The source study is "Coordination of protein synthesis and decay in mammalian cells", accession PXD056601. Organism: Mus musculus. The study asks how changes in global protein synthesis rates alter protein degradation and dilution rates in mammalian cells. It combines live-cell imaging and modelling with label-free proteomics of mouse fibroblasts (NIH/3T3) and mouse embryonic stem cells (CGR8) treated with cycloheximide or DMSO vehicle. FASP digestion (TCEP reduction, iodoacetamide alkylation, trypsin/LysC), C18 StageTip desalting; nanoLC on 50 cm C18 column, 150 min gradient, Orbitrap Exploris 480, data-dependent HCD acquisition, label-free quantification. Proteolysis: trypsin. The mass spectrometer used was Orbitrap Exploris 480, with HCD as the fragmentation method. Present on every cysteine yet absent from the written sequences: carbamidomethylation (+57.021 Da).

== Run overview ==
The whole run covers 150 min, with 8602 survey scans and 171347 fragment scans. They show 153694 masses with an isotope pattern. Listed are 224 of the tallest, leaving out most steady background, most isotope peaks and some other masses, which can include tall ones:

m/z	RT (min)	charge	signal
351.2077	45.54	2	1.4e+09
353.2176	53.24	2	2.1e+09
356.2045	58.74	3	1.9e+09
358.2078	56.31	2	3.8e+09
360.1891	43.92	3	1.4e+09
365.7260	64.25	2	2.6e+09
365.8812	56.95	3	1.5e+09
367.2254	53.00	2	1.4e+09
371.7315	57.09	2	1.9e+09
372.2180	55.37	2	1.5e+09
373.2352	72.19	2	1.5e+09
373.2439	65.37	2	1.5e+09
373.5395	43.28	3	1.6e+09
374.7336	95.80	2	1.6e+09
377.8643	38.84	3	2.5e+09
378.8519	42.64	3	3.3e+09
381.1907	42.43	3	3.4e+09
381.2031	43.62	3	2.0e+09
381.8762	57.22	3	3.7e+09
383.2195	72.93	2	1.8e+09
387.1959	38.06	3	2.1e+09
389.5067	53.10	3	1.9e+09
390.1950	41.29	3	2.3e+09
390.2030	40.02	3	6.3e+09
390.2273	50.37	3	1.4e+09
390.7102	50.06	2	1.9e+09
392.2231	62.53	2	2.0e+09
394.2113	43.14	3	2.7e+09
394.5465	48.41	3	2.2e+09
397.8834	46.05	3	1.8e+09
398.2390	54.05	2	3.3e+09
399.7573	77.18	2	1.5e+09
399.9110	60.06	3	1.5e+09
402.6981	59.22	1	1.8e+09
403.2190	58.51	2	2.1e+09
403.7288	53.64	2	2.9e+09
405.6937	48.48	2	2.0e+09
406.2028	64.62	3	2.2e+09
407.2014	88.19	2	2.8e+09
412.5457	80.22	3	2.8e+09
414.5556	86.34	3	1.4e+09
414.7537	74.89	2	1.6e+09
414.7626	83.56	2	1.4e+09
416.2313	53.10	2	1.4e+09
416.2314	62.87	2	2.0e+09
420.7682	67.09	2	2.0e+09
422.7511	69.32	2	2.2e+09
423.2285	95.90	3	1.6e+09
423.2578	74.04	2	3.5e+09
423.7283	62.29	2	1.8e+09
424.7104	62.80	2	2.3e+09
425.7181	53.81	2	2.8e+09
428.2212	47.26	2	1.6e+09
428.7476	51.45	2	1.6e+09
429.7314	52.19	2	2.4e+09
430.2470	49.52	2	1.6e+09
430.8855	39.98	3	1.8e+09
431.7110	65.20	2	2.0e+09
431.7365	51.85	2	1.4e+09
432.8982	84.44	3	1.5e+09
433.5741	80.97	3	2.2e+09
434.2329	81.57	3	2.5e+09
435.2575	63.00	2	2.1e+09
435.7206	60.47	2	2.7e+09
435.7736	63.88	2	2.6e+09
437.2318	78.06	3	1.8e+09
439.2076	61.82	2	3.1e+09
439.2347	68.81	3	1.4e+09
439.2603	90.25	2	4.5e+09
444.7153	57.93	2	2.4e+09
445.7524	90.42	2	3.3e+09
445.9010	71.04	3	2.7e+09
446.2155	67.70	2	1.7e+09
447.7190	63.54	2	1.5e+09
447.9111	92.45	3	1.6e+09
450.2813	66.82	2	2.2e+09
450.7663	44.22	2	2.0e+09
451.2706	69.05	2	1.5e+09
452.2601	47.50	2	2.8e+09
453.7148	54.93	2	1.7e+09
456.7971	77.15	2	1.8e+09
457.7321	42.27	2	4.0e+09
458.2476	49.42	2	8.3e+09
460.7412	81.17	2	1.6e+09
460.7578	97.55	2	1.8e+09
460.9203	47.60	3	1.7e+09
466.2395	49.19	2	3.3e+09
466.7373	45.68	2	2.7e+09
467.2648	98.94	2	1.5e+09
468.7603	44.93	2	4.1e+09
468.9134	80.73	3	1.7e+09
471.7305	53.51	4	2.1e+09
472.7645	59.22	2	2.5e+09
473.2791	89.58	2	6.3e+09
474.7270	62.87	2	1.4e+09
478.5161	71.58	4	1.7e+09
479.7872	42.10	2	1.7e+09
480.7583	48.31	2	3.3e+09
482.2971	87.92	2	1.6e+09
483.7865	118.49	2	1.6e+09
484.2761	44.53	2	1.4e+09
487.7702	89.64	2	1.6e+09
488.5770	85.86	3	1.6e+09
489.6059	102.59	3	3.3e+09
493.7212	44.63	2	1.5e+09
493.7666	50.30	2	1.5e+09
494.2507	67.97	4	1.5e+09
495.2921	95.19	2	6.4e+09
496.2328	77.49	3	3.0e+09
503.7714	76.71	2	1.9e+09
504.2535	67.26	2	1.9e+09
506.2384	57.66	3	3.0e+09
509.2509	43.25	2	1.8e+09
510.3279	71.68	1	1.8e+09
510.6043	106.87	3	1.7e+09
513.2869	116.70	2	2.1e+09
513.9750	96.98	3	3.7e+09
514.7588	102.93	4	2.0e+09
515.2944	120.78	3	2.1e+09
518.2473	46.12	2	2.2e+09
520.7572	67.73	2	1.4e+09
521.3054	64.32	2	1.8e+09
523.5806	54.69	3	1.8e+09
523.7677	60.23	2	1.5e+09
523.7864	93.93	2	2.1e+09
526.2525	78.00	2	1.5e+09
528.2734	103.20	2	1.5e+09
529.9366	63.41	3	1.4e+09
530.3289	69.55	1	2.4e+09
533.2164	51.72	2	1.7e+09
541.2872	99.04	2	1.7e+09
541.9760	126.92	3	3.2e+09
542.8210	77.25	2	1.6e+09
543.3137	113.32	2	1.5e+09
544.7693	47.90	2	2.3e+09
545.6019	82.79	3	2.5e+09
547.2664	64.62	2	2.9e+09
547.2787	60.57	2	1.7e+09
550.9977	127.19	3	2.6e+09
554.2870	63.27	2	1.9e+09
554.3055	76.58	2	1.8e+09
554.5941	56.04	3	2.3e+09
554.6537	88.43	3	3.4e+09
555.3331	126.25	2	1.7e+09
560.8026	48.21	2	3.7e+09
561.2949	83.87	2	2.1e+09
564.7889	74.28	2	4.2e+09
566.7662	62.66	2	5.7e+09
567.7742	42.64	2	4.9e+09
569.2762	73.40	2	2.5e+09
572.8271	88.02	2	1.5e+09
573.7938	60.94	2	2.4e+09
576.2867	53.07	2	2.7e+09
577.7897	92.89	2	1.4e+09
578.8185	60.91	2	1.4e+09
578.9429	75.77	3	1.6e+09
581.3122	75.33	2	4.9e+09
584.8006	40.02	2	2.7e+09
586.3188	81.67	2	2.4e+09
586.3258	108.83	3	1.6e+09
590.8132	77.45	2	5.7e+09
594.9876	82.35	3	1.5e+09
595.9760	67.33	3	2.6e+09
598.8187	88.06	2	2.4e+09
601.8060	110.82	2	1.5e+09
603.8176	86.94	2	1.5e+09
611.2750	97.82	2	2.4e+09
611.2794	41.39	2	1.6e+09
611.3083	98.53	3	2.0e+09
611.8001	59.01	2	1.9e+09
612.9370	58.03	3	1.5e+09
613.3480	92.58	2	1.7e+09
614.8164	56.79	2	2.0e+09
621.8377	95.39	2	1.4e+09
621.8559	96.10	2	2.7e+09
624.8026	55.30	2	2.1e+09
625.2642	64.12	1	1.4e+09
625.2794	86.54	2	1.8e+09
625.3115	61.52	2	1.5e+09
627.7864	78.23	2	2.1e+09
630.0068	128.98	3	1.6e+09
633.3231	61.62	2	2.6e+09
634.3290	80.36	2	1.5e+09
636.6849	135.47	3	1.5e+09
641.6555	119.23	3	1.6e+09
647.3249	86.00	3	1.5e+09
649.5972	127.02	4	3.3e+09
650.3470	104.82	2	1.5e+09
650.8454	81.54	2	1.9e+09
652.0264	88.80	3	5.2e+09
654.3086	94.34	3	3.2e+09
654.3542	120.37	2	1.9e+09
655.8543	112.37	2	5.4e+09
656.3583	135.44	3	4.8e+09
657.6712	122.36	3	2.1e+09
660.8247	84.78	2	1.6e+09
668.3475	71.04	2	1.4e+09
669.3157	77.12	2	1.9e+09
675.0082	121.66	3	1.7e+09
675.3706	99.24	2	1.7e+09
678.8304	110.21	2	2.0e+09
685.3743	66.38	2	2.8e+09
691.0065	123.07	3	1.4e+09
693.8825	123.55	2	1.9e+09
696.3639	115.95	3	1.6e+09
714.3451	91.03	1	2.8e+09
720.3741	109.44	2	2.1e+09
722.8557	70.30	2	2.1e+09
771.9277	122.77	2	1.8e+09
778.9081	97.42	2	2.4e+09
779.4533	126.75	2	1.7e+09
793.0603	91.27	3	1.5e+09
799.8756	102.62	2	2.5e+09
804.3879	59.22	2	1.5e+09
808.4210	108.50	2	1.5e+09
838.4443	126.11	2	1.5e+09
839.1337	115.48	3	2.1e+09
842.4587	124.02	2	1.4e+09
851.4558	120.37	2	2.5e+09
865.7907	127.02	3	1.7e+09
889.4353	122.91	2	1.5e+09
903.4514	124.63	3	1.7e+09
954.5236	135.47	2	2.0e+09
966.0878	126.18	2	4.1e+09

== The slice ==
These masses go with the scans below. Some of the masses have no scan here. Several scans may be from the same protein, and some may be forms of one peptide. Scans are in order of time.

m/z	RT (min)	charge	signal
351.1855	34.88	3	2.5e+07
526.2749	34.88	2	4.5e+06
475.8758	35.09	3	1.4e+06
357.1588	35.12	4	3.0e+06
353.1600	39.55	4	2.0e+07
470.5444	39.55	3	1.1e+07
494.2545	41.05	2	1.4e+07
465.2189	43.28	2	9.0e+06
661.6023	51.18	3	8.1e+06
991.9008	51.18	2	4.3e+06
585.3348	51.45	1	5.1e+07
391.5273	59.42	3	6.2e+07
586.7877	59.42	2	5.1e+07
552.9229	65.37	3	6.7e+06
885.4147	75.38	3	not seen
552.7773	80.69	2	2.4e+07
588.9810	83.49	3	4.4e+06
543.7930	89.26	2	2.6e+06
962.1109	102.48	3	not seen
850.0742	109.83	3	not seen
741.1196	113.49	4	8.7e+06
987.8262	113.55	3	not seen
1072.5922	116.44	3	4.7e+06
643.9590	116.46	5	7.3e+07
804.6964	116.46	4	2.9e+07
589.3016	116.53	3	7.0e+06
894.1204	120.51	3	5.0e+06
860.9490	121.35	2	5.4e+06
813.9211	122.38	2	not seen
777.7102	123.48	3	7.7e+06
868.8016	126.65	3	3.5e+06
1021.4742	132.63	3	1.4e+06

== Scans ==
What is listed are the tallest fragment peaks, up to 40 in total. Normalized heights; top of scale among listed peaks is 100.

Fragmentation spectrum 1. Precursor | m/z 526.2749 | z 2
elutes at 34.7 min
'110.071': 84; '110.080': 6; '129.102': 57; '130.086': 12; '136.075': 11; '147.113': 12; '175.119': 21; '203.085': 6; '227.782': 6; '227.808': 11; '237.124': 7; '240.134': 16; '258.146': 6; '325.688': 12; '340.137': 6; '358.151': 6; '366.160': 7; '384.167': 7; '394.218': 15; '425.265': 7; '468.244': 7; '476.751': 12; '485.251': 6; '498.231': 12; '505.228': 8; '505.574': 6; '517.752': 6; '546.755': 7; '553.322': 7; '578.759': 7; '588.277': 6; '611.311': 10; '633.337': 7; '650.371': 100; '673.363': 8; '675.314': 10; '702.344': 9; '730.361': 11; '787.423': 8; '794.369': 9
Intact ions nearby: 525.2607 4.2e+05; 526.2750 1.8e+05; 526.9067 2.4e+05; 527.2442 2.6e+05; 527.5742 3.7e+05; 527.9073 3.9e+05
Ion assignments:
175.119  y1 +R
425.265  y3 +HI
553.322  y4 +Q
650.371  y5 +P
325.688  y5^2
787.423  y6 +H
394.218  y6^2
633.337  y5-NH3
384.167  b3-H2O
237.124  a2
517.752  p-NH3^2
110.071  immonium H
136.075  immonium Y
Interpretation: YTHPQHIR 99%

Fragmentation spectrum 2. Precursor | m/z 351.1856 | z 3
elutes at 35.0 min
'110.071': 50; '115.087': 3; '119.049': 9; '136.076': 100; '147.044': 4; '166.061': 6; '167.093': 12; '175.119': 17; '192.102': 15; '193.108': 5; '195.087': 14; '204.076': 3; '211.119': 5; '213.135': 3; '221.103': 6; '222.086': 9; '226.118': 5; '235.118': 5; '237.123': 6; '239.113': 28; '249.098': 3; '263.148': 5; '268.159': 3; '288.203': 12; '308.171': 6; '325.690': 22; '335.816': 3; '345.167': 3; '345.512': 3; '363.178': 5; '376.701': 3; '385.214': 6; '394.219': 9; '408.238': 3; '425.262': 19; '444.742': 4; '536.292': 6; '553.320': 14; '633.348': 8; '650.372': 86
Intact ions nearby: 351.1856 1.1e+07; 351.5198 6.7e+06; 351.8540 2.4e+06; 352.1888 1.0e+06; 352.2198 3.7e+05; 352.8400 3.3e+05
The same neutral mass as scan 1, in a different charge state and at about the same time. The peaks in common include scan 1's y1, y3, y4, y5, y5^2 and y6^2.
Ion assignments:
175.119  y1 +R
288.203  y2 +I
425.262  y3 +H
213.135  y3^2
553.320  y4 +Q
650.372  y5 +P
325.690  y5^2
394.219  y6^2 +H
263.148  y6^3
444.742  y7^2 +T
408.238  y3-NH3
536.292  y4-NH3
633.348  y5-NH3
237.123  a2
345.512  p-NH3^3
211.119  internal TH-CO
221.103  internal TH-H2O
226.118  internal PQ
235.118  internal HP
239.113  internal TH
363.178  internal HPQ
110.071  immonium H
136.076  immonium Y
Interpretation: YTHPQHIR 99%

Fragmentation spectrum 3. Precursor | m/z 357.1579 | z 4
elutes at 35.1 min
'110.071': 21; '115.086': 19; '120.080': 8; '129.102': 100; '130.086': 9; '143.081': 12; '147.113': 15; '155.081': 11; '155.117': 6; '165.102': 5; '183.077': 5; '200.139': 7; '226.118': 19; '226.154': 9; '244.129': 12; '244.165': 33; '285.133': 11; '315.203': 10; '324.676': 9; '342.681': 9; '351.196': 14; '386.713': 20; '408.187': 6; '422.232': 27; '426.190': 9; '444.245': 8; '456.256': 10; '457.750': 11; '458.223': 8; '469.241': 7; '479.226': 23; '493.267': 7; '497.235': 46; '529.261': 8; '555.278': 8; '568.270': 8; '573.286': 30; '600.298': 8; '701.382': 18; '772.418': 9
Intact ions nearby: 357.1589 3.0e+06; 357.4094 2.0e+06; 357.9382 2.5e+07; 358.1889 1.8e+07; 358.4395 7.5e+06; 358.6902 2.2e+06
Ion assignments:
147.113  y1 +K
568.270  y4 +M(+15.99)HH
129.102  y1-H2O
130.086  y1-NH3
110.071  immonium H
120.080  immonium F
Interpretation: IFHAGDCGM(+15.99)HHK 60%
Looks chimeric with: EADKAAAAKEEAPK/4 at m/z 357.94, with y2 244.165, y3 315.203, y4 444.245, y5 573.286, y6 701.382, y7 772.418

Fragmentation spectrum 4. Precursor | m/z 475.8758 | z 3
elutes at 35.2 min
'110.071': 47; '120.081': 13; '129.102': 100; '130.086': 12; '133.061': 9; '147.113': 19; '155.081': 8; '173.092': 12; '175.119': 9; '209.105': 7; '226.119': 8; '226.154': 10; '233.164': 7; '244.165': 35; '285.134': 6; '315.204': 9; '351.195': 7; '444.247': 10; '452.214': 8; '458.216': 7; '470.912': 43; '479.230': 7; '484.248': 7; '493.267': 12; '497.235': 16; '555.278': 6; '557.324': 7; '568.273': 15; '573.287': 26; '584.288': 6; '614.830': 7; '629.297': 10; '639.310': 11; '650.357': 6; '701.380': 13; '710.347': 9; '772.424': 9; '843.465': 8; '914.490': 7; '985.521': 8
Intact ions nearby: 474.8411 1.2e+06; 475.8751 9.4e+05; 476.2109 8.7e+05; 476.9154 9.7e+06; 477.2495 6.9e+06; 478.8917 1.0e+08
Ion assignments:
147.113  y1 +K
568.273  y4 +M(+15.99)HH
129.102  y1-H2O
130.086  y1-NH3
233.164  a2
110.071  immonium H
120.081  immonium F
Interpretation: IFHAGDCGM(+15.99)HHK 60%

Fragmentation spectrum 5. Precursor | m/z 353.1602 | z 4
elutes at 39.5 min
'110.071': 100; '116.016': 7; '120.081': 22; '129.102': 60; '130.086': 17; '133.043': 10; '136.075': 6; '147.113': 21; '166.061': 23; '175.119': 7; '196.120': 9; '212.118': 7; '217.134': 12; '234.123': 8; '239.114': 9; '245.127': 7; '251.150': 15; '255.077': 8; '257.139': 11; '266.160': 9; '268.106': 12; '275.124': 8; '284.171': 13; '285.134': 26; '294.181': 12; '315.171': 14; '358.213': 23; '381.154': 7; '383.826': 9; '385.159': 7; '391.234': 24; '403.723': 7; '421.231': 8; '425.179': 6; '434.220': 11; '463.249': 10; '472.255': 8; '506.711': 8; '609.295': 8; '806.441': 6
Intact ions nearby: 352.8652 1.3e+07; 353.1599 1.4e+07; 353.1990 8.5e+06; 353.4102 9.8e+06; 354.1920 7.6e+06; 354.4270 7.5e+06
Ion assignments:
147.113  y1 +K
284.171  y2 +H
421.231  y3 +H
609.295  y5 +GM
385.159  y6^2 +C
506.711  y9^2 +AGD
383.826  y10^3 +H
129.102  y1-H2O
130.086  y1-NH3
266.160  y2-H2O
381.154  internal HAGD
110.071  immonium H
120.081  immonium F
133.043  immonium C(cam)
Interpretation: IFHAGDCGMHHK 99%

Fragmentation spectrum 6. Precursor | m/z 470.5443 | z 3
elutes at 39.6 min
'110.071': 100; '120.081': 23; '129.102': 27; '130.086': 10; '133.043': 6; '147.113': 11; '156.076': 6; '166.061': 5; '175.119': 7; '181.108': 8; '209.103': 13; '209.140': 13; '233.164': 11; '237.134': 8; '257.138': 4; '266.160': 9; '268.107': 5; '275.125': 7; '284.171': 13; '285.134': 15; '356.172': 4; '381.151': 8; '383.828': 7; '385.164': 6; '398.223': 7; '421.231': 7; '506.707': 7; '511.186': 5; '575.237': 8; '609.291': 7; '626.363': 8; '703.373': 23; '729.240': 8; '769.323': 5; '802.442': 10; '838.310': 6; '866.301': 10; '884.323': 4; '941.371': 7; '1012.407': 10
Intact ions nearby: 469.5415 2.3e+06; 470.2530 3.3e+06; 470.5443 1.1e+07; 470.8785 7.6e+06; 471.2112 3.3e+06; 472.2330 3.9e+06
Same neutral mass as scan 5, at another charge and at about the same time. Recurring here: scan 5's y1, y2, y3, y5, y6^2, y9^2 and y10^3.
Ion assignments:
147.113  y1 +K
284.171  y2 +H
421.231  y3 +H
609.291  y5 +GM
769.323  y6 +C
385.164  y6^2
941.371  y8 +GD
1012.407  y9 +A
506.707  y9^2
575.237  y10^2 +H
383.828  y10^3
129.102  y1-H2O
130.086  y1-NH3
266.160  y2-H2O
233.164  a2
181.108  internal HA-CO
209.103  internal HA
257.138  internal FH-CO
275.125  internal HH
285.134  internal FH
356.172  internal FHA
381.151  internal HAGD
110.071  immonium H
120.081  immonium F
133.043  immonium C(cam)
Interpretation: IFHAGDCGMHHK 99%

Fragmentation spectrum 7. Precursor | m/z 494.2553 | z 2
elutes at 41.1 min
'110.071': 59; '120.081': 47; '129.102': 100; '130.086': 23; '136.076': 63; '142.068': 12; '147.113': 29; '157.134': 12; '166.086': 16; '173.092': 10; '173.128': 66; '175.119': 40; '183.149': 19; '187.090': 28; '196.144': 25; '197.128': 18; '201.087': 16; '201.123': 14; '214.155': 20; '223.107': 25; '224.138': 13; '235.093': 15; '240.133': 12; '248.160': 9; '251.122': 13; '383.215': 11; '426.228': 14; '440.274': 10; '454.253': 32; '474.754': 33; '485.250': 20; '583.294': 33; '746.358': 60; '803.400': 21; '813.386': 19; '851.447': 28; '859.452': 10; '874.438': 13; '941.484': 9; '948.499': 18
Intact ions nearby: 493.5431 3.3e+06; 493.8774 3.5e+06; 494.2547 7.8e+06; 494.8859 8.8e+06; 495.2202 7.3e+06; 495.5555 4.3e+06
Ion assignments:
175.119  y1 +R
383.215  y3 +AH
454.253  y4 +A
583.294  y5 +E
746.358  y6 +Y
813.386  b7
224.138  b2-H2O
214.155  a2
485.250  p-H2O^2
110.071  immonium H
136.076  immonium Y
Interpretation: QLYEAAHR 99%

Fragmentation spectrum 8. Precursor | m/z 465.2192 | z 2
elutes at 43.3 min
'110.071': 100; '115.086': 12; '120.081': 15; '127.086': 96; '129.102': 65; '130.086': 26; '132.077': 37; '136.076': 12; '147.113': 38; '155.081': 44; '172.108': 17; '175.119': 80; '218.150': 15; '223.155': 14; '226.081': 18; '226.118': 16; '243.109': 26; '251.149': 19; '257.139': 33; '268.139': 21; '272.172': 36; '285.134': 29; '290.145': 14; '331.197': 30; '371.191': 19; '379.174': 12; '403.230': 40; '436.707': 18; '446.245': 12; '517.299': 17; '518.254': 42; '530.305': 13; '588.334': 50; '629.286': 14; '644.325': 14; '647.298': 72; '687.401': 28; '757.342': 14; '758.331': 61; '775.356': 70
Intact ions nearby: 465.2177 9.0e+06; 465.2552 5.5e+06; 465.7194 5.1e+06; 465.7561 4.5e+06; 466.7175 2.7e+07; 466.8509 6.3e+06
Ion assignments:
175.119  y1 +R
290.145  y2 +D
403.230  y3 +L
518.254  y4 +D
647.298  y5 +E
775.356  y6 +Q
436.707  y7^2 +P
155.081  b2 +GP
629.286  y5-H2O
757.342  y6-H2O
758.331  y6-NH3
379.174  y6-H2O^2
127.086  a2
226.118  internal PQ
Interpretation: GPQEDLDR 99%

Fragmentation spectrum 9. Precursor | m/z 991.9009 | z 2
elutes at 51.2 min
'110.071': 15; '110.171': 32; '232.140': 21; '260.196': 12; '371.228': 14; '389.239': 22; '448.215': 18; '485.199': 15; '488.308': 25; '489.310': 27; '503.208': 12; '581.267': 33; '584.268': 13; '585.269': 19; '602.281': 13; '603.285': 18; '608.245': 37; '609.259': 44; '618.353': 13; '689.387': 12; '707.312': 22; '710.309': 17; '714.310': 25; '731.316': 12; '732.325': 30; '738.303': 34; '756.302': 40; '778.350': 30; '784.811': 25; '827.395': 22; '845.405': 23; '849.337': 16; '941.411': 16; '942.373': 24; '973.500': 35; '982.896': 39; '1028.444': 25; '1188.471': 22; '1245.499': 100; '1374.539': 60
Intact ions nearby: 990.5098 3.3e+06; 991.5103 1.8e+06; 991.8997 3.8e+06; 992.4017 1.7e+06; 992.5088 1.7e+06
Ion assignments:
232.140  y2 +GR
448.215  y4 +SE
608.245  y5 +C
707.312  y6 +V
778.350  y7 +A
941.411  y8 +Y
1028.444  y9 +S
1188.471  y10 +C
1245.499  y11 +G
1374.539  y12 +E
756.302  y13^2 +H
784.811  y14^2 +G
849.337  y15^2 +E
942.373  y17^2 +GE
609.259  b6
738.303  b7 +E
581.267  a6
710.309  a7
982.896  p-H2O^2
110.071  immonium H
Interpretation: VGEEGHEGCSYAVCSEGR 99%

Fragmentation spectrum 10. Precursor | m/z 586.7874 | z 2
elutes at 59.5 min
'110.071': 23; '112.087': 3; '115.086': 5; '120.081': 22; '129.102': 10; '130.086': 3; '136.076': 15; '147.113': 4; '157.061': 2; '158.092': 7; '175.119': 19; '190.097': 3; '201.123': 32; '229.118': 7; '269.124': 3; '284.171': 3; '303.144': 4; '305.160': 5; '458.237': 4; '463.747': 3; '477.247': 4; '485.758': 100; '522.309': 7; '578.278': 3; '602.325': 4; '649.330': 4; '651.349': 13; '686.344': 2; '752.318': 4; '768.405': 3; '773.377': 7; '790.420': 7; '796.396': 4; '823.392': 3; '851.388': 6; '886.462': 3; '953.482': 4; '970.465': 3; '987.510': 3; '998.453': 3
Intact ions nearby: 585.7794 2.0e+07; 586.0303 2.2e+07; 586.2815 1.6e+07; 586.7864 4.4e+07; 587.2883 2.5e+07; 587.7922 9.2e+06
Ion assignments:
175.119  y1 +R
522.309  y4 +TVF
651.349  y5 +E
485.758  y7^2 +YR
752.318  b6
851.388  b7 +V
998.453  b8 +F
158.092  y1-NH3
305.160  y2-NH3
790.420  y6-NH3
953.482  y7-NH3
477.247  y7-NH3^2
823.392  a7
970.465  a8
578.278  p-NH3^2
201.123  internal TV
112.087  immonium R-NH3
120.081  immonium F
136.076  immonium Y
Interpretation: SDYRETVFR 99%

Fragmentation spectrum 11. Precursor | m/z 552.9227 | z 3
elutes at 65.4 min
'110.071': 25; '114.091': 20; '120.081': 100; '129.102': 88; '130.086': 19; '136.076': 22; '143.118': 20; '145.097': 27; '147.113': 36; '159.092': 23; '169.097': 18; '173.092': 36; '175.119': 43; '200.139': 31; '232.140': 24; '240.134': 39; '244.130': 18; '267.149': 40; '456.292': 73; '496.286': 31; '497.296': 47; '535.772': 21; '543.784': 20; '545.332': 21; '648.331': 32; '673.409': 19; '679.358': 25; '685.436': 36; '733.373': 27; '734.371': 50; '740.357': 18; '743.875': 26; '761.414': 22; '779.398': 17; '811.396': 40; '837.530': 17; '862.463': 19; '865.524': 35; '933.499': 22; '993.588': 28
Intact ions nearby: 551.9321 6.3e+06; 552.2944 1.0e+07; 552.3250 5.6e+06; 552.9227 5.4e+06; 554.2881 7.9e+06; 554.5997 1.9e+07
Ion assignments:
147.113  y1 +K
535.772  y8^2
129.102  y1-H2O
130.086  y1-NH3
110.071  immonium H
159.092  immonium W
Interpretation: NGGWGDIRDHELCK 60%

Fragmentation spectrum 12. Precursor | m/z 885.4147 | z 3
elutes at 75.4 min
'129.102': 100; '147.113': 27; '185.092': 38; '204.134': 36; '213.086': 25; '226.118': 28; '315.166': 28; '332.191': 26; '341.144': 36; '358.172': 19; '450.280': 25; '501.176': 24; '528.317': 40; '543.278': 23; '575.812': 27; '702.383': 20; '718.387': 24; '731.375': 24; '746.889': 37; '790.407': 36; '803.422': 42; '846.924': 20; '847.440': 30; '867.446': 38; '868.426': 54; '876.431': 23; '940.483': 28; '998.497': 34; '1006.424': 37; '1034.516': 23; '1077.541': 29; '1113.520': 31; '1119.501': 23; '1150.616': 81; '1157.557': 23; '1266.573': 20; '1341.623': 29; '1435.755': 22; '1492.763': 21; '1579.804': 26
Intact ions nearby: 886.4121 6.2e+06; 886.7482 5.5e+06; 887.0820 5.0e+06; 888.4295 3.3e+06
Ion assignments:
147.113  y1 +K
204.134  y2 +G
332.191  y3 +Q
528.317  y5 +PV
702.383  y7 +SS
803.422  y8 +T
940.483  y9 +H
1150.616  y11 +PL
575.812  y11^2
1435.755  y14 +PST
718.387  y14^2
1492.763  y15 +G
746.889  y15^2
1579.804  y16 +S
790.407  y16^2
998.497  y20^2
1077.541  y22^2 +SA
1157.557  y23^2 +C
213.086  b2 +DP
341.144  b3 +Q
501.176  b4 +C
129.102  y1-H2O
315.166  y3-NH3
185.092  a2
226.118  internal PQ
Interpretation: DPQCSASSELSGPSTPLHTSSPVQGK 99%
Looks chimeric with: DLAKDITSDTSGDFRK/2 at m/z 884.94, with y3 450.280, b5 543.278, y10 1113.520, y12 1341.623

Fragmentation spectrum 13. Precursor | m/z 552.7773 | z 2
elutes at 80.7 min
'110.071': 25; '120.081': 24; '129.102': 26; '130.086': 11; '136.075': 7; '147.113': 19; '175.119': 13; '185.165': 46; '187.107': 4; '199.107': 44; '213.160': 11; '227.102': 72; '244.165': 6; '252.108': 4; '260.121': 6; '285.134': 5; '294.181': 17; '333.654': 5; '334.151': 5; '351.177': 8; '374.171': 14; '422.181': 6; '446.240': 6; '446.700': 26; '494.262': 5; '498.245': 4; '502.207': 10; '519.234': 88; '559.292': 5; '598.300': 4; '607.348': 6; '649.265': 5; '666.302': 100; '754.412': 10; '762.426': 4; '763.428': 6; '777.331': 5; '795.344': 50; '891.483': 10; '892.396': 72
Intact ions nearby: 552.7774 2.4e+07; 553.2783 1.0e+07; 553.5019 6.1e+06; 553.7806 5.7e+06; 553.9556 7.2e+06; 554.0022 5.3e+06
Ion assignments:
175.119  y1 +R
422.181  y3 +SC
519.234  y4 +P
260.121  y4^2
666.302  y5 +F
333.654  y5^2
795.344  y6 +E
892.396  y7 +P
446.700  y7^2
213.160  b2 +VL
502.207  y4-NH3
777.331  y6-H2O
185.165  a2
199.107  internal PE-CO
227.102  internal PE
374.171  internal PEF
120.081  immonium F
Interpretation: VLPEFPSCR 99%

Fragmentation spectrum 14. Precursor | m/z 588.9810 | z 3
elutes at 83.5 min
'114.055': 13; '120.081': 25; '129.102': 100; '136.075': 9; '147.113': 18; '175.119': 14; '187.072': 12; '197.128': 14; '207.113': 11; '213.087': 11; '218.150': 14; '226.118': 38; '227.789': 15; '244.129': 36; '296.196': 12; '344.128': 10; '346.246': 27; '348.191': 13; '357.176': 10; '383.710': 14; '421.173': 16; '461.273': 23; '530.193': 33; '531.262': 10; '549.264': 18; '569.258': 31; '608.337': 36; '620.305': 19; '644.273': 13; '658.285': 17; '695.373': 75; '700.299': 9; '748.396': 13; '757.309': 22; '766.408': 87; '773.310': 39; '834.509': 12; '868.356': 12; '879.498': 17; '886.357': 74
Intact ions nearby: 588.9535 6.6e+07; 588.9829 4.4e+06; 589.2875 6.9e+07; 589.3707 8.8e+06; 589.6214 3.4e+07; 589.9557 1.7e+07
Ion assignments: nothing assigned
Interpretation: none found

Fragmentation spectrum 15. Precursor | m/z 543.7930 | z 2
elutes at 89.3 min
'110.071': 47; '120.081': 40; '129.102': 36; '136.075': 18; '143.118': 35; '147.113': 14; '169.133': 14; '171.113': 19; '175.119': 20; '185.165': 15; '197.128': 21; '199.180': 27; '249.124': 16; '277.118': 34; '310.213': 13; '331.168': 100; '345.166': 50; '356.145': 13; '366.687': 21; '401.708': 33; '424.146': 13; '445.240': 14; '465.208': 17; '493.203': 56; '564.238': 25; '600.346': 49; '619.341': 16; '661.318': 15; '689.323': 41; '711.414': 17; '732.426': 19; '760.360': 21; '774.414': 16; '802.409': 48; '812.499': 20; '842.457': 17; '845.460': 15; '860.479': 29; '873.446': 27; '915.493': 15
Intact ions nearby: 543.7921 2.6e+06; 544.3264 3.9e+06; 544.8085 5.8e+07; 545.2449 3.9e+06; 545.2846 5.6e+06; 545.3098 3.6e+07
Ion assignments:
175.119  y1 +R
711.414  y7
842.457  y8 +M
120.081  immonium F
Interpretation: FPMAAISPPR 90%

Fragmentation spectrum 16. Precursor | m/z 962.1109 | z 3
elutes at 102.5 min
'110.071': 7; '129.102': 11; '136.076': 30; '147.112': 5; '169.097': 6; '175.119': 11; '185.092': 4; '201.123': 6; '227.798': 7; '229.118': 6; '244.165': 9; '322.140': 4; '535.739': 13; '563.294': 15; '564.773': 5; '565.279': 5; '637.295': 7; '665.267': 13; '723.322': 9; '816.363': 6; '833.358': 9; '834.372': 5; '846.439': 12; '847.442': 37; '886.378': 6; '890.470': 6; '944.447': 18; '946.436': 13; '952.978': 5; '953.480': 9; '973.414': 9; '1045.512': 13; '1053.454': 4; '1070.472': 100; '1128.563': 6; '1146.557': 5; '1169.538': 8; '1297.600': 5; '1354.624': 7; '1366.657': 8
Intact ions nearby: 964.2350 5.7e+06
Ion assignments:
175.119  y1 +R
563.294  y5
723.322  y6 +C
886.378  y7 +Y
973.414  y8 +S
1070.472  y9 +P
535.739  y9^2
1169.538  y10 +V
1297.600  y12 +GA
1354.624  y13 +G
665.267  b6
833.358  b8 +PA
946.436  b9 +L
1045.512  b10 +V
1146.557  b11 +T
1366.657  b13 +YG
1053.454  y9-NH3
564.773  b11-H2O^2
169.097  internal PA
185.092  internal PS
201.123  internal VT
322.140  internal TYG
110.071  immonium H
136.076  immonium Y
565.279  b11-H2O^2 13C
Interpretation: YGHSGYPALVTYGYGGAVPSYCPAYGR isolated at M+1 99%

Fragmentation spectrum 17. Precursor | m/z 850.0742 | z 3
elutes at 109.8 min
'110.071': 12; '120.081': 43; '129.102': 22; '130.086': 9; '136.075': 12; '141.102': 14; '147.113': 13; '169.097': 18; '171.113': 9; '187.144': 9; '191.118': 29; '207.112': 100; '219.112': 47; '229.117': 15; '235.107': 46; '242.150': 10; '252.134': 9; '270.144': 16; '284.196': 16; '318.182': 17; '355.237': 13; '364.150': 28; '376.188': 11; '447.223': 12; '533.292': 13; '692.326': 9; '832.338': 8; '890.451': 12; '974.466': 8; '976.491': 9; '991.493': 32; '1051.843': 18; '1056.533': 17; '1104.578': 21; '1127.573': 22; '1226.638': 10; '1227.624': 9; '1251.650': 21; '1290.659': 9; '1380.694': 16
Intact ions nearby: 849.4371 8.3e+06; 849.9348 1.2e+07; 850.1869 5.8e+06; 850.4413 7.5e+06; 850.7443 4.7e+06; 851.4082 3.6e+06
Ion assignments:
147.113  y1 +K
692.326  y6
129.102  y1-H2O
130.086  y1-NH3
110.071  immonium H
120.081  immonium F
Interpretation: RHPCEDIFGVQLEGAFPDTMTK 60%
Looks chimeric with: AFVEFLTDEIKEEK/2 at m/z 849.43, with b2 219.112, b3 318.182, b4 447.223, y4 533.292, y7 890.451, y8 991.493, y9 1104.578, y10 1251.650, y11 1380.694

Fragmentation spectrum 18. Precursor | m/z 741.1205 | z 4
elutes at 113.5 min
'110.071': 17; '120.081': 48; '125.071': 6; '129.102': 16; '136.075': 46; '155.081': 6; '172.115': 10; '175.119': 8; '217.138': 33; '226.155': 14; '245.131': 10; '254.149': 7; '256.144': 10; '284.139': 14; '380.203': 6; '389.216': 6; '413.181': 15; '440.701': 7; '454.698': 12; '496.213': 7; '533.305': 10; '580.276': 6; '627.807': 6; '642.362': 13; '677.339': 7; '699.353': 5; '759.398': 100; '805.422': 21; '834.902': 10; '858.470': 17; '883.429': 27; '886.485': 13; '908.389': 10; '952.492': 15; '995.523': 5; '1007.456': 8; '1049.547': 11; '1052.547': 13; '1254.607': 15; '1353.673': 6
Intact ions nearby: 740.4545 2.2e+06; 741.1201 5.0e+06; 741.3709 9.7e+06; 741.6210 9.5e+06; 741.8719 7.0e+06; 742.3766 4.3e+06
Ion assignments:
175.119  y1 +R
533.305  y5
759.398  y7 +PE
380.203  y7^2
858.470  y8 +V
995.523  y9 +H
1052.547  y10 +G
1254.607  y12 +SD
627.807  y12^2
1353.673  y13 +V
677.339  y13^2
834.902  y15^2 +WE
883.429  y16^2 +P
245.131  b2 +ML
886.485  b8
1049.547  b9 +Y
217.138  a2
155.081  internal PG
226.155  internal PK
254.149  internal PGV
256.144  internal PW-CO
284.139  internal PW
413.181  internal PWE
580.276  internal PGVYY
642.362  internal PKPGVY
110.071  immonium H
120.081  immonium F
136.075  immonium Y
Interpretation: MLPKPGVYYFPWEVSDGHVPEGSTLR 99%

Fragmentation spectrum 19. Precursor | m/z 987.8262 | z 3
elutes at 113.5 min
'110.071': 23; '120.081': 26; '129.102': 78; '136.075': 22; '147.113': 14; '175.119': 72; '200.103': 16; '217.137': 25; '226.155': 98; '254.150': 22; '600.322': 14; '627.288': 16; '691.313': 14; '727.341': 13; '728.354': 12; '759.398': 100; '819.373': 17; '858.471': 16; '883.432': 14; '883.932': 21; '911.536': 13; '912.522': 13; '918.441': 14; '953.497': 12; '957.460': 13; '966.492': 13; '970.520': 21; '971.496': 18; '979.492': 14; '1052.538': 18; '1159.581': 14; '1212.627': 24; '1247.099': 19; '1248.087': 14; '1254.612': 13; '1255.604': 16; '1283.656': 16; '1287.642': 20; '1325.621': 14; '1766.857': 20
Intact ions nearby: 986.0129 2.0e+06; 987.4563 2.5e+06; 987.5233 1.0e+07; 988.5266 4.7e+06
Same neutral mass as scan 18, at another charge and at about the same time. The peaks in common include that scan's y1, y7, y8, y10, y12 and y16^2.
Ion assignments:
175.119  y1 +R
759.398  y7
858.471  y8 +V
1052.538  y10 +GH
1254.612  y12 +SD
883.432  y16^2
217.137  a2
254.150  internal PGV
727.341  internal PGVYYF
110.071  immonium H
120.081  immonium F
136.075  immonium Y
883.932  y16^2 13C
Interpretation: MLPKPGVYYFPWEVSDGHVPEGSTLR 60%

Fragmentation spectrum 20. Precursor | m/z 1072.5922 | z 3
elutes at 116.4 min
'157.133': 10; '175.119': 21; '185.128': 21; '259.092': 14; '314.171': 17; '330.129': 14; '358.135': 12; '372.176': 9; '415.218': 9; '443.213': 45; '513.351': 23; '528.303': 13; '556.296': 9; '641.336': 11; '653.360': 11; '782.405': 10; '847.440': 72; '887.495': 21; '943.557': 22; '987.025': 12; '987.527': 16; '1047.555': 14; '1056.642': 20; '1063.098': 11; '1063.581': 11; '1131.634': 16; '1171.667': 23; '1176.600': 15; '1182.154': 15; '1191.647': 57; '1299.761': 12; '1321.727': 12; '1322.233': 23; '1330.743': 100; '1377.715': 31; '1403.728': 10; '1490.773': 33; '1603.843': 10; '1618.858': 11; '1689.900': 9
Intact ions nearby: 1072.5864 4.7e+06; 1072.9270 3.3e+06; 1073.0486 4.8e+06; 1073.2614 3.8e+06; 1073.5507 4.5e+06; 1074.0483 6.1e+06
Ion assignments:
175.119  y1 +R
513.351  y4 +PLK
943.557  y8
1056.642  y9 +I
1171.667  y10 +D
1299.761  y11 +K
1063.098  y19^2
1131.634  y20^2 +H
1182.154  y21^2 +T
1330.743  y24^2 +PSL
185.128  b2 +LA
314.171  b3 +E
443.213  b4 +E
556.296  b5 +L
1321.727  y24-H2O^2
1322.233  y24-NH3^2
157.133  a2
415.218  a4
528.303  a5
259.092  internal EE
330.129  internal AEE
372.176  internal EEL
Interpretation: LAEELPSLTHLNLSGNNLKDISTLEPLKR 99%

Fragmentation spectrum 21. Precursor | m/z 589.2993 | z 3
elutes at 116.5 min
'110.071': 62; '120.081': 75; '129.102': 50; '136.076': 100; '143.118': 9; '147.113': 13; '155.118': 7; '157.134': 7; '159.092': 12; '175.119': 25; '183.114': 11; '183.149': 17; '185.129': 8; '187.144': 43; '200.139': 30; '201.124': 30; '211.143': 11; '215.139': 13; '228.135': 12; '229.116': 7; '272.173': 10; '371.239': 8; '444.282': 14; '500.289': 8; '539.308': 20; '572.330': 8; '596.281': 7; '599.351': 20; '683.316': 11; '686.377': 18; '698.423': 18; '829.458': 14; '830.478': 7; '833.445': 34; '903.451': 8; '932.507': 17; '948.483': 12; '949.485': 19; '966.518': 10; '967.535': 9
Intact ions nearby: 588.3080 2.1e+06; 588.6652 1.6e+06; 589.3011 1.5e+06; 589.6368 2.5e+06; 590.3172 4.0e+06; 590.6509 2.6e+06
Ion assignments:
175.119  y1 +R
539.308  y5
686.377  y6 +F
833.445  y7 +F
932.507  y8 +V
215.139  b2 +TL
187.144  a2
200.139  internal LN-CO
228.135  internal LN
110.071  immonium H
120.081  immonium F
136.076  immonium Y
Interpretation: TLNLDNYVFFGGHLR 90%

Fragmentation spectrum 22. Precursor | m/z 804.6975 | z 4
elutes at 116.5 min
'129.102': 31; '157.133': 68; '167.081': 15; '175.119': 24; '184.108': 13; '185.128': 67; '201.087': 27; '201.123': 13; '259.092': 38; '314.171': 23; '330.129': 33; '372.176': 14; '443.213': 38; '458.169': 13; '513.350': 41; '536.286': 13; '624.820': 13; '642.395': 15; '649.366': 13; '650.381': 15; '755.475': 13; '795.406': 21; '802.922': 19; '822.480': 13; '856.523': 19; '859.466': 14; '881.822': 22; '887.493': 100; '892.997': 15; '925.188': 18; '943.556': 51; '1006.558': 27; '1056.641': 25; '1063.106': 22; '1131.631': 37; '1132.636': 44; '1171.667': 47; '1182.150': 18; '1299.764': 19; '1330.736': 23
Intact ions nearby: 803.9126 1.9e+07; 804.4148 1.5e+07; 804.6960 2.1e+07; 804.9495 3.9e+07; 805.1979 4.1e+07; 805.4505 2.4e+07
Same neutral mass as scan 20, in a different charge state and at about the same time. Recurring here: that scan's y8, y9, y10, y11, y19^2, y20^2, y21^2 and y24^2.
Ion assignments:
175.119  y1 +R
513.350  y4 +PLK
642.395  y5 +E
755.475  y6 +L
856.523  y7 +T
943.556  y8 +S
1056.641  y9 +I
1171.667  y10 +D
1299.764  y11 +K
650.381  y11^2
892.997  y16^2
1006.558  y18^2 +NL
1063.106  y19^2 +L
1131.631  y20^2 +H
1182.150  y21^2 +T
1330.736  y24^2 +PSL
887.493  y24^3
925.188  y25^3 +L
185.128  b2 +LA
314.171  b3 +E
443.213  b4 +E
157.133  a2
201.087  internal AE
201.123  internal SL
259.092  internal EE
330.129  internal AEE
372.176  internal EEL
649.366  internal PSLTHL
Interpretation: LAEELPSLTHLNLSGNNLKDISTLEPLKR 99%

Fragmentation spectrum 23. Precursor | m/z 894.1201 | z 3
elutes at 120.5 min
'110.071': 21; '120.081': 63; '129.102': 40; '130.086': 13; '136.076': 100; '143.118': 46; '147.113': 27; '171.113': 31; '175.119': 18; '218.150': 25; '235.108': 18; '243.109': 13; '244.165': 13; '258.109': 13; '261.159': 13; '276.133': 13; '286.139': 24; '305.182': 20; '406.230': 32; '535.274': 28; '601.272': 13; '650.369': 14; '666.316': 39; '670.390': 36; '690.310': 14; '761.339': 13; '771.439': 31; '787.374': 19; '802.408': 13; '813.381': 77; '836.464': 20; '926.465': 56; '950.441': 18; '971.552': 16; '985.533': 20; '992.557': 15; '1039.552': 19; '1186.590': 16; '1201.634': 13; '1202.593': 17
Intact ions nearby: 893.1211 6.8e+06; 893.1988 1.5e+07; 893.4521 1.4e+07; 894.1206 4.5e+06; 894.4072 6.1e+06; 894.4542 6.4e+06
Ion assignments:
147.113  y1 +K
218.150  y2 +A
670.390  y7
771.439  y8 +T
971.552  y10 +SL
1201.634  y12 +TE
787.374  b8
950.441  b9 +Y
129.102  y1-H2O
130.086  y1-NH3
136.076  immonium Y
Interpretation: QGAACSVLYLTSVETESLTGPQAVAK 90%

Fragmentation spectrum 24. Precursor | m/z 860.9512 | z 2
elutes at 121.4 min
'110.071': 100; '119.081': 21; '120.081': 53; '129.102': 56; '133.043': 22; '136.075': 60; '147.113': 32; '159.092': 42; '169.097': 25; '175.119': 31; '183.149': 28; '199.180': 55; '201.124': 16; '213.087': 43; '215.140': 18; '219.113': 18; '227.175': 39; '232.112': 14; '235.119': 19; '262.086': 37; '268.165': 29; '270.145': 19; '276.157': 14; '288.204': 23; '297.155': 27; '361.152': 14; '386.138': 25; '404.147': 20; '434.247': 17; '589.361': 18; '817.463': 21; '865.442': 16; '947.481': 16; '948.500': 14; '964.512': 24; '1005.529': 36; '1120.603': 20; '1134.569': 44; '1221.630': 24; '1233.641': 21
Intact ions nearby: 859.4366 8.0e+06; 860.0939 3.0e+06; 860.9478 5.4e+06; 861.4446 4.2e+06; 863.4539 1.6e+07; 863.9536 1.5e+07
Ion assignments:
147.113  y1 +K
276.157  y2 +E
589.361  y5 +SLL
817.463  y7 +DL
948.500  y8 +M
1005.529  y9 +G
1134.569  y10 +E
1233.641  y11 +V
227.175  b2 +LL
129.102  y1-H2O
199.180  a2
361.152  internal TCV
133.043  immonium C(cam)
Interpretation: LLTCVEGMDLSLLEK 90%

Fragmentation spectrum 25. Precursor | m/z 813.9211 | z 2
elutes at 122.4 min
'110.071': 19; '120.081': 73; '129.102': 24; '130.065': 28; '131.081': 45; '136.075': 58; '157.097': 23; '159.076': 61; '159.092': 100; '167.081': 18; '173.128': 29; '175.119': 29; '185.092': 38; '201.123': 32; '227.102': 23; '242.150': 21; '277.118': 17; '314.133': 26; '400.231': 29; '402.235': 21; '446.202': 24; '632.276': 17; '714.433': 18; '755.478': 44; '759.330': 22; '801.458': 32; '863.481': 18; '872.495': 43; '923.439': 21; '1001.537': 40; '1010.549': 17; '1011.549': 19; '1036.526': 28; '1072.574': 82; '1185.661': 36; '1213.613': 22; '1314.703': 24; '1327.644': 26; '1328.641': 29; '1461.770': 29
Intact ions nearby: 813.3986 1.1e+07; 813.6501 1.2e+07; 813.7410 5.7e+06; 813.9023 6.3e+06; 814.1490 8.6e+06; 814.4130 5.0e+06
Ion assignments:
175.119  y1 +R
923.439  y7
1036.526  y8 +L
1327.644  y10 +YQ
201.123  b2 +SL
173.128  a2
120.081  immonium F
136.075  immonium Y
1328.641  y10 13C
Interpretation: SLVYQLNFDQMLR 90%
Looks chimeric with: SAAPESPGYQWLSDGSGVFEIAEASGVRPGTK/4 at m/z 813.40, with b2 159.076, y4 402.235, y8 801.458, y9 872.495, y10 1001.537, y11 1072.574, y12 1185.661, y13 1314.703, y14 1461.770

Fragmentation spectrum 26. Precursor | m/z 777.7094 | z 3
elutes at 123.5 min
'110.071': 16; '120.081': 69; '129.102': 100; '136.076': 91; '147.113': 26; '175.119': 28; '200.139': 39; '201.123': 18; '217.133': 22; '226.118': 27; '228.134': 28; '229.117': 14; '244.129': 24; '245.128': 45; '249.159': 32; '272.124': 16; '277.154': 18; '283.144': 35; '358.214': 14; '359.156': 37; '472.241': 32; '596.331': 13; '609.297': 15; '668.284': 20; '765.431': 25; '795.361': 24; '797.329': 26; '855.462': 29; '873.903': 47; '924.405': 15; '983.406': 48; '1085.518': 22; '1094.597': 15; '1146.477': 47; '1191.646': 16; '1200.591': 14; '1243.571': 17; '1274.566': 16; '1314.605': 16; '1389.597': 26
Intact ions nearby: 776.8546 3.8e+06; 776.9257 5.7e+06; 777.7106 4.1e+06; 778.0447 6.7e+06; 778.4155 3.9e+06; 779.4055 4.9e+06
Ion assignments:
175.119  y1 +R
668.284  y5
797.329  y6 +E
983.406  y7 +W
1146.477  y8 +Y
1274.566  y9 +K
1389.597  y10 +D
873.903  y13^2 +PFI
244.129  b2 +DK
359.156  b3 +D
472.241  b4 +I
226.118  b2-H2O
201.123  internal DI-CO
217.133  internal PF-CO
229.117  internal DI
245.128  internal PF
358.214  internal IPF
120.081  immonium F
136.076  immonium Y
Interpretation: DKDIIPFIDKYWECMTTR 99%

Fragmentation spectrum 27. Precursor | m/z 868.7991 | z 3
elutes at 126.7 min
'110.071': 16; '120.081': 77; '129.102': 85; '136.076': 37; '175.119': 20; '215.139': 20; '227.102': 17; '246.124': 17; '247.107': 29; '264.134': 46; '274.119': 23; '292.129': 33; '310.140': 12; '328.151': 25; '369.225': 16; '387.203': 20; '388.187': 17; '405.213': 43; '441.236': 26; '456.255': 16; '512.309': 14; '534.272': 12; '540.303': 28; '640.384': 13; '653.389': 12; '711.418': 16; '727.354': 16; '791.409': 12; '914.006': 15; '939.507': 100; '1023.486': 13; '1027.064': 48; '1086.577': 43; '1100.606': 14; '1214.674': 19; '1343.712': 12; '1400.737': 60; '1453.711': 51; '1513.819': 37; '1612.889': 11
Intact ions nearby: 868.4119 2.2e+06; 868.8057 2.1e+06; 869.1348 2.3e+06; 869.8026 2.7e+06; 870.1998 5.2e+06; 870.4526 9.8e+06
Ion assignments:
175.119  y1 +R
369.225  y3 +PP
456.255  y4 +S
640.384  y6 +AI
711.418  y7 +A
939.507  y9 +PM
1086.577  y10 +F
1214.674  y11 +K
1343.712  y12 +E
1400.737  y13 +G
1513.819  y14 +I
1612.889  y15 +V
914.006  y17^2 +TL
1027.064  y19^2 +PE
1100.606  y20^2 +F
292.129  b2 +QY
405.213  b3 +L
274.119  b2-H2O
387.203  b3-H2O
388.187  b3-NH3
534.272  b4-H2O
264.134  a2
215.139  internal TL
227.102  internal PE
310.140  internal PET-H2O
328.151  internal PET
441.236  internal PETL
540.303  internal PETLV
653.389  internal PETLVI
120.081  immonium F
136.076  immonium Y
Interpretation: QYLFPETLVIGEKFPMAAISPPR 99%

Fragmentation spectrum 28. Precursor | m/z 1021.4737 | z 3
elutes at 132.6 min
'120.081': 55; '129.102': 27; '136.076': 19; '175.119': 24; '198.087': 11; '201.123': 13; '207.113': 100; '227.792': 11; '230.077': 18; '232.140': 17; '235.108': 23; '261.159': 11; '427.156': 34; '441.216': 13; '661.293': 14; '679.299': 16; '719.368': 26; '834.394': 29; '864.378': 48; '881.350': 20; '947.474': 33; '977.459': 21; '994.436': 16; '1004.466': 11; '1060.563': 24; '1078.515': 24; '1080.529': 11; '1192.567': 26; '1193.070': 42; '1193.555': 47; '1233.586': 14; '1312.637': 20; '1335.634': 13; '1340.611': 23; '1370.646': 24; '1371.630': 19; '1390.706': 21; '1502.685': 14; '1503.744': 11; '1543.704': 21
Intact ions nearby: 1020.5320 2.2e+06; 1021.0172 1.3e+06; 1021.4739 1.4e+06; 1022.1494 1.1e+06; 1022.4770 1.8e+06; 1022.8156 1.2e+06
Ion assignments:
175.119  y1 +R
232.140  y2 +G
719.368  y7
834.394  y8 +D
947.474  y9 +L
1060.563  y10 +L
1390.706  y13 +GCL
1192.567  y21^2
679.299  b6
1233.586  y22-NH3^2
198.087  b2-H2O
661.293  b6-H2O
136.076  immonium Y
1193.070  y21^2 13C
Interpretation: QSNSYVPPYACYELGCLLLDSAETVGR 90%

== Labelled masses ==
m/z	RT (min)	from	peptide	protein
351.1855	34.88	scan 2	YTHPQHIR	Mcat
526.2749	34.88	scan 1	YTHPQHIR	Mcat
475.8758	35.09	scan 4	IFHAGDCGM(+15.99)HHK (uncertain)	Mgat2, if the peptide is right
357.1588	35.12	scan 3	IFHAGDCGM(+15.99)HHK (uncertain)	Mgat2, if the peptide is right
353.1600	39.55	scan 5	IFHAGDCGMHHK	Mgat2
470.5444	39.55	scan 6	IFHAGDCGMHHK	Mgat2
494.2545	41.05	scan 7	QLYEAAHR	Mcat
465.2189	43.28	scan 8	GPQEDLDR	Mcat
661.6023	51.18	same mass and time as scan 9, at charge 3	VGEEGHEGCSYAVCSEGR	Tns2
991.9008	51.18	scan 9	VGEEGHEGCSYAVCSEGR	Tns2
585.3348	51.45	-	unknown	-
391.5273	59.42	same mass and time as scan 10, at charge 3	SDYRETVFR	Anp32b
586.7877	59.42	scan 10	SDYRETVFR	Anp32b
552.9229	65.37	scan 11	NGGWGDIRDHELCK (uncertain)	Mgat2, if the peptide is right
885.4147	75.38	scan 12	DPQCSASSELSGPSTPLHTSSPVQGK	Tns2
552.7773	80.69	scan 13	VLPEFPSCR	Lrrc40
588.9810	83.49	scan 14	unknown	-
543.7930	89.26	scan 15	FPMAAISPPR	Mgat2
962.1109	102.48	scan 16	YGHSGYPALVTYGYGGAVPSYCPAYGR isolated at M+1	Tns2
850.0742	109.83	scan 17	RHPCEDIFGVQLEGAFPDTMTK (uncertain)	Dus3l, if the peptide is right
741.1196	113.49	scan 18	MLPKPGVYYFPWEVSDGHVPEGSTLR	Ten1
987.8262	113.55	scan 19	MLPKPGVYYFPWEVSDGHVPEGSTLR (uncertain)	Ten1, if the peptide is right
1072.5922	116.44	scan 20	LAEELPSLTHLNLSGNNLKDISTLEPLKR	Anp32b
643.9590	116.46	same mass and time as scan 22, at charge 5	LAEELPSLTHLNLSGNNLKDISTLEPLKR	Anp32b
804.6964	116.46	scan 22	LAEELPSLTHLNLSGNNLKDISTLEPLKR	Anp32b
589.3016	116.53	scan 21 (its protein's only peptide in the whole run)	TLNLDNYVFFGGHLR	Fat1 (rests on one peptide)
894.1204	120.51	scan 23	QGAACSVLYLTSVETESLTGPQAVAK	Tns2
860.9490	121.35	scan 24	LLTCVEGMDLSLLEK	Ten1
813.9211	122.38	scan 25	SLVYQLNFDQMLR	Mgat2
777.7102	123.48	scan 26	DKDIIPFIDKYWECMTTR	Ash2l
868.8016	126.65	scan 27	QYLFPETLVIGEKFPMAAISPPR	Mgat2
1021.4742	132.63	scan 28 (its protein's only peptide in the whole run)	QSNSYVPPYACYELGCLLLDSAETVGR	Ttc39c (rests on one peptide)

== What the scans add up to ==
- Scans 1, 2, 7 and 8: 3 peptides of Malonyl-CoA-acyl carrier protein transacylase, mitochondrial (Mcat, Q8R3F5). These scans cover residues 87-94, 107-114 and 304-311 of its 381 residues.
- Scans 5, 6, 15, 25 and 27: 4 peptides of Alpha-1,6-mannosyl-glycoprotein 2-beta-N-acetylglucosaminyltransferase (Mgat2, Q921V5). These scans cover residues 88-100, 367-378 and 399-421 of its 442 residues. Scans 3, 4 and 11 may belong here too.
- Scans 9, 12, 16 and 23: 4 peptides of Tensin-2 (Tns2, Q8CGB6). These scans cover residues 760-804, 895-920 and 1263-1288 of its 1400 residues.
- Scans 10, 20 and 22: 2 peptides of Acidic leucine-rich nuclear phosphoprotein 32 family member B (Anp32b, Q9EST5). These scans cover residues 83-111 and 129-137 of its 272 residues.
- Scans 18 and 24: 2 peptides of CST complex subunit TEN1 (Ten1, Q9D7K2). These scans cover residues 1-26 and 92-106 of its 161 residues. Scan 19 may belong here too.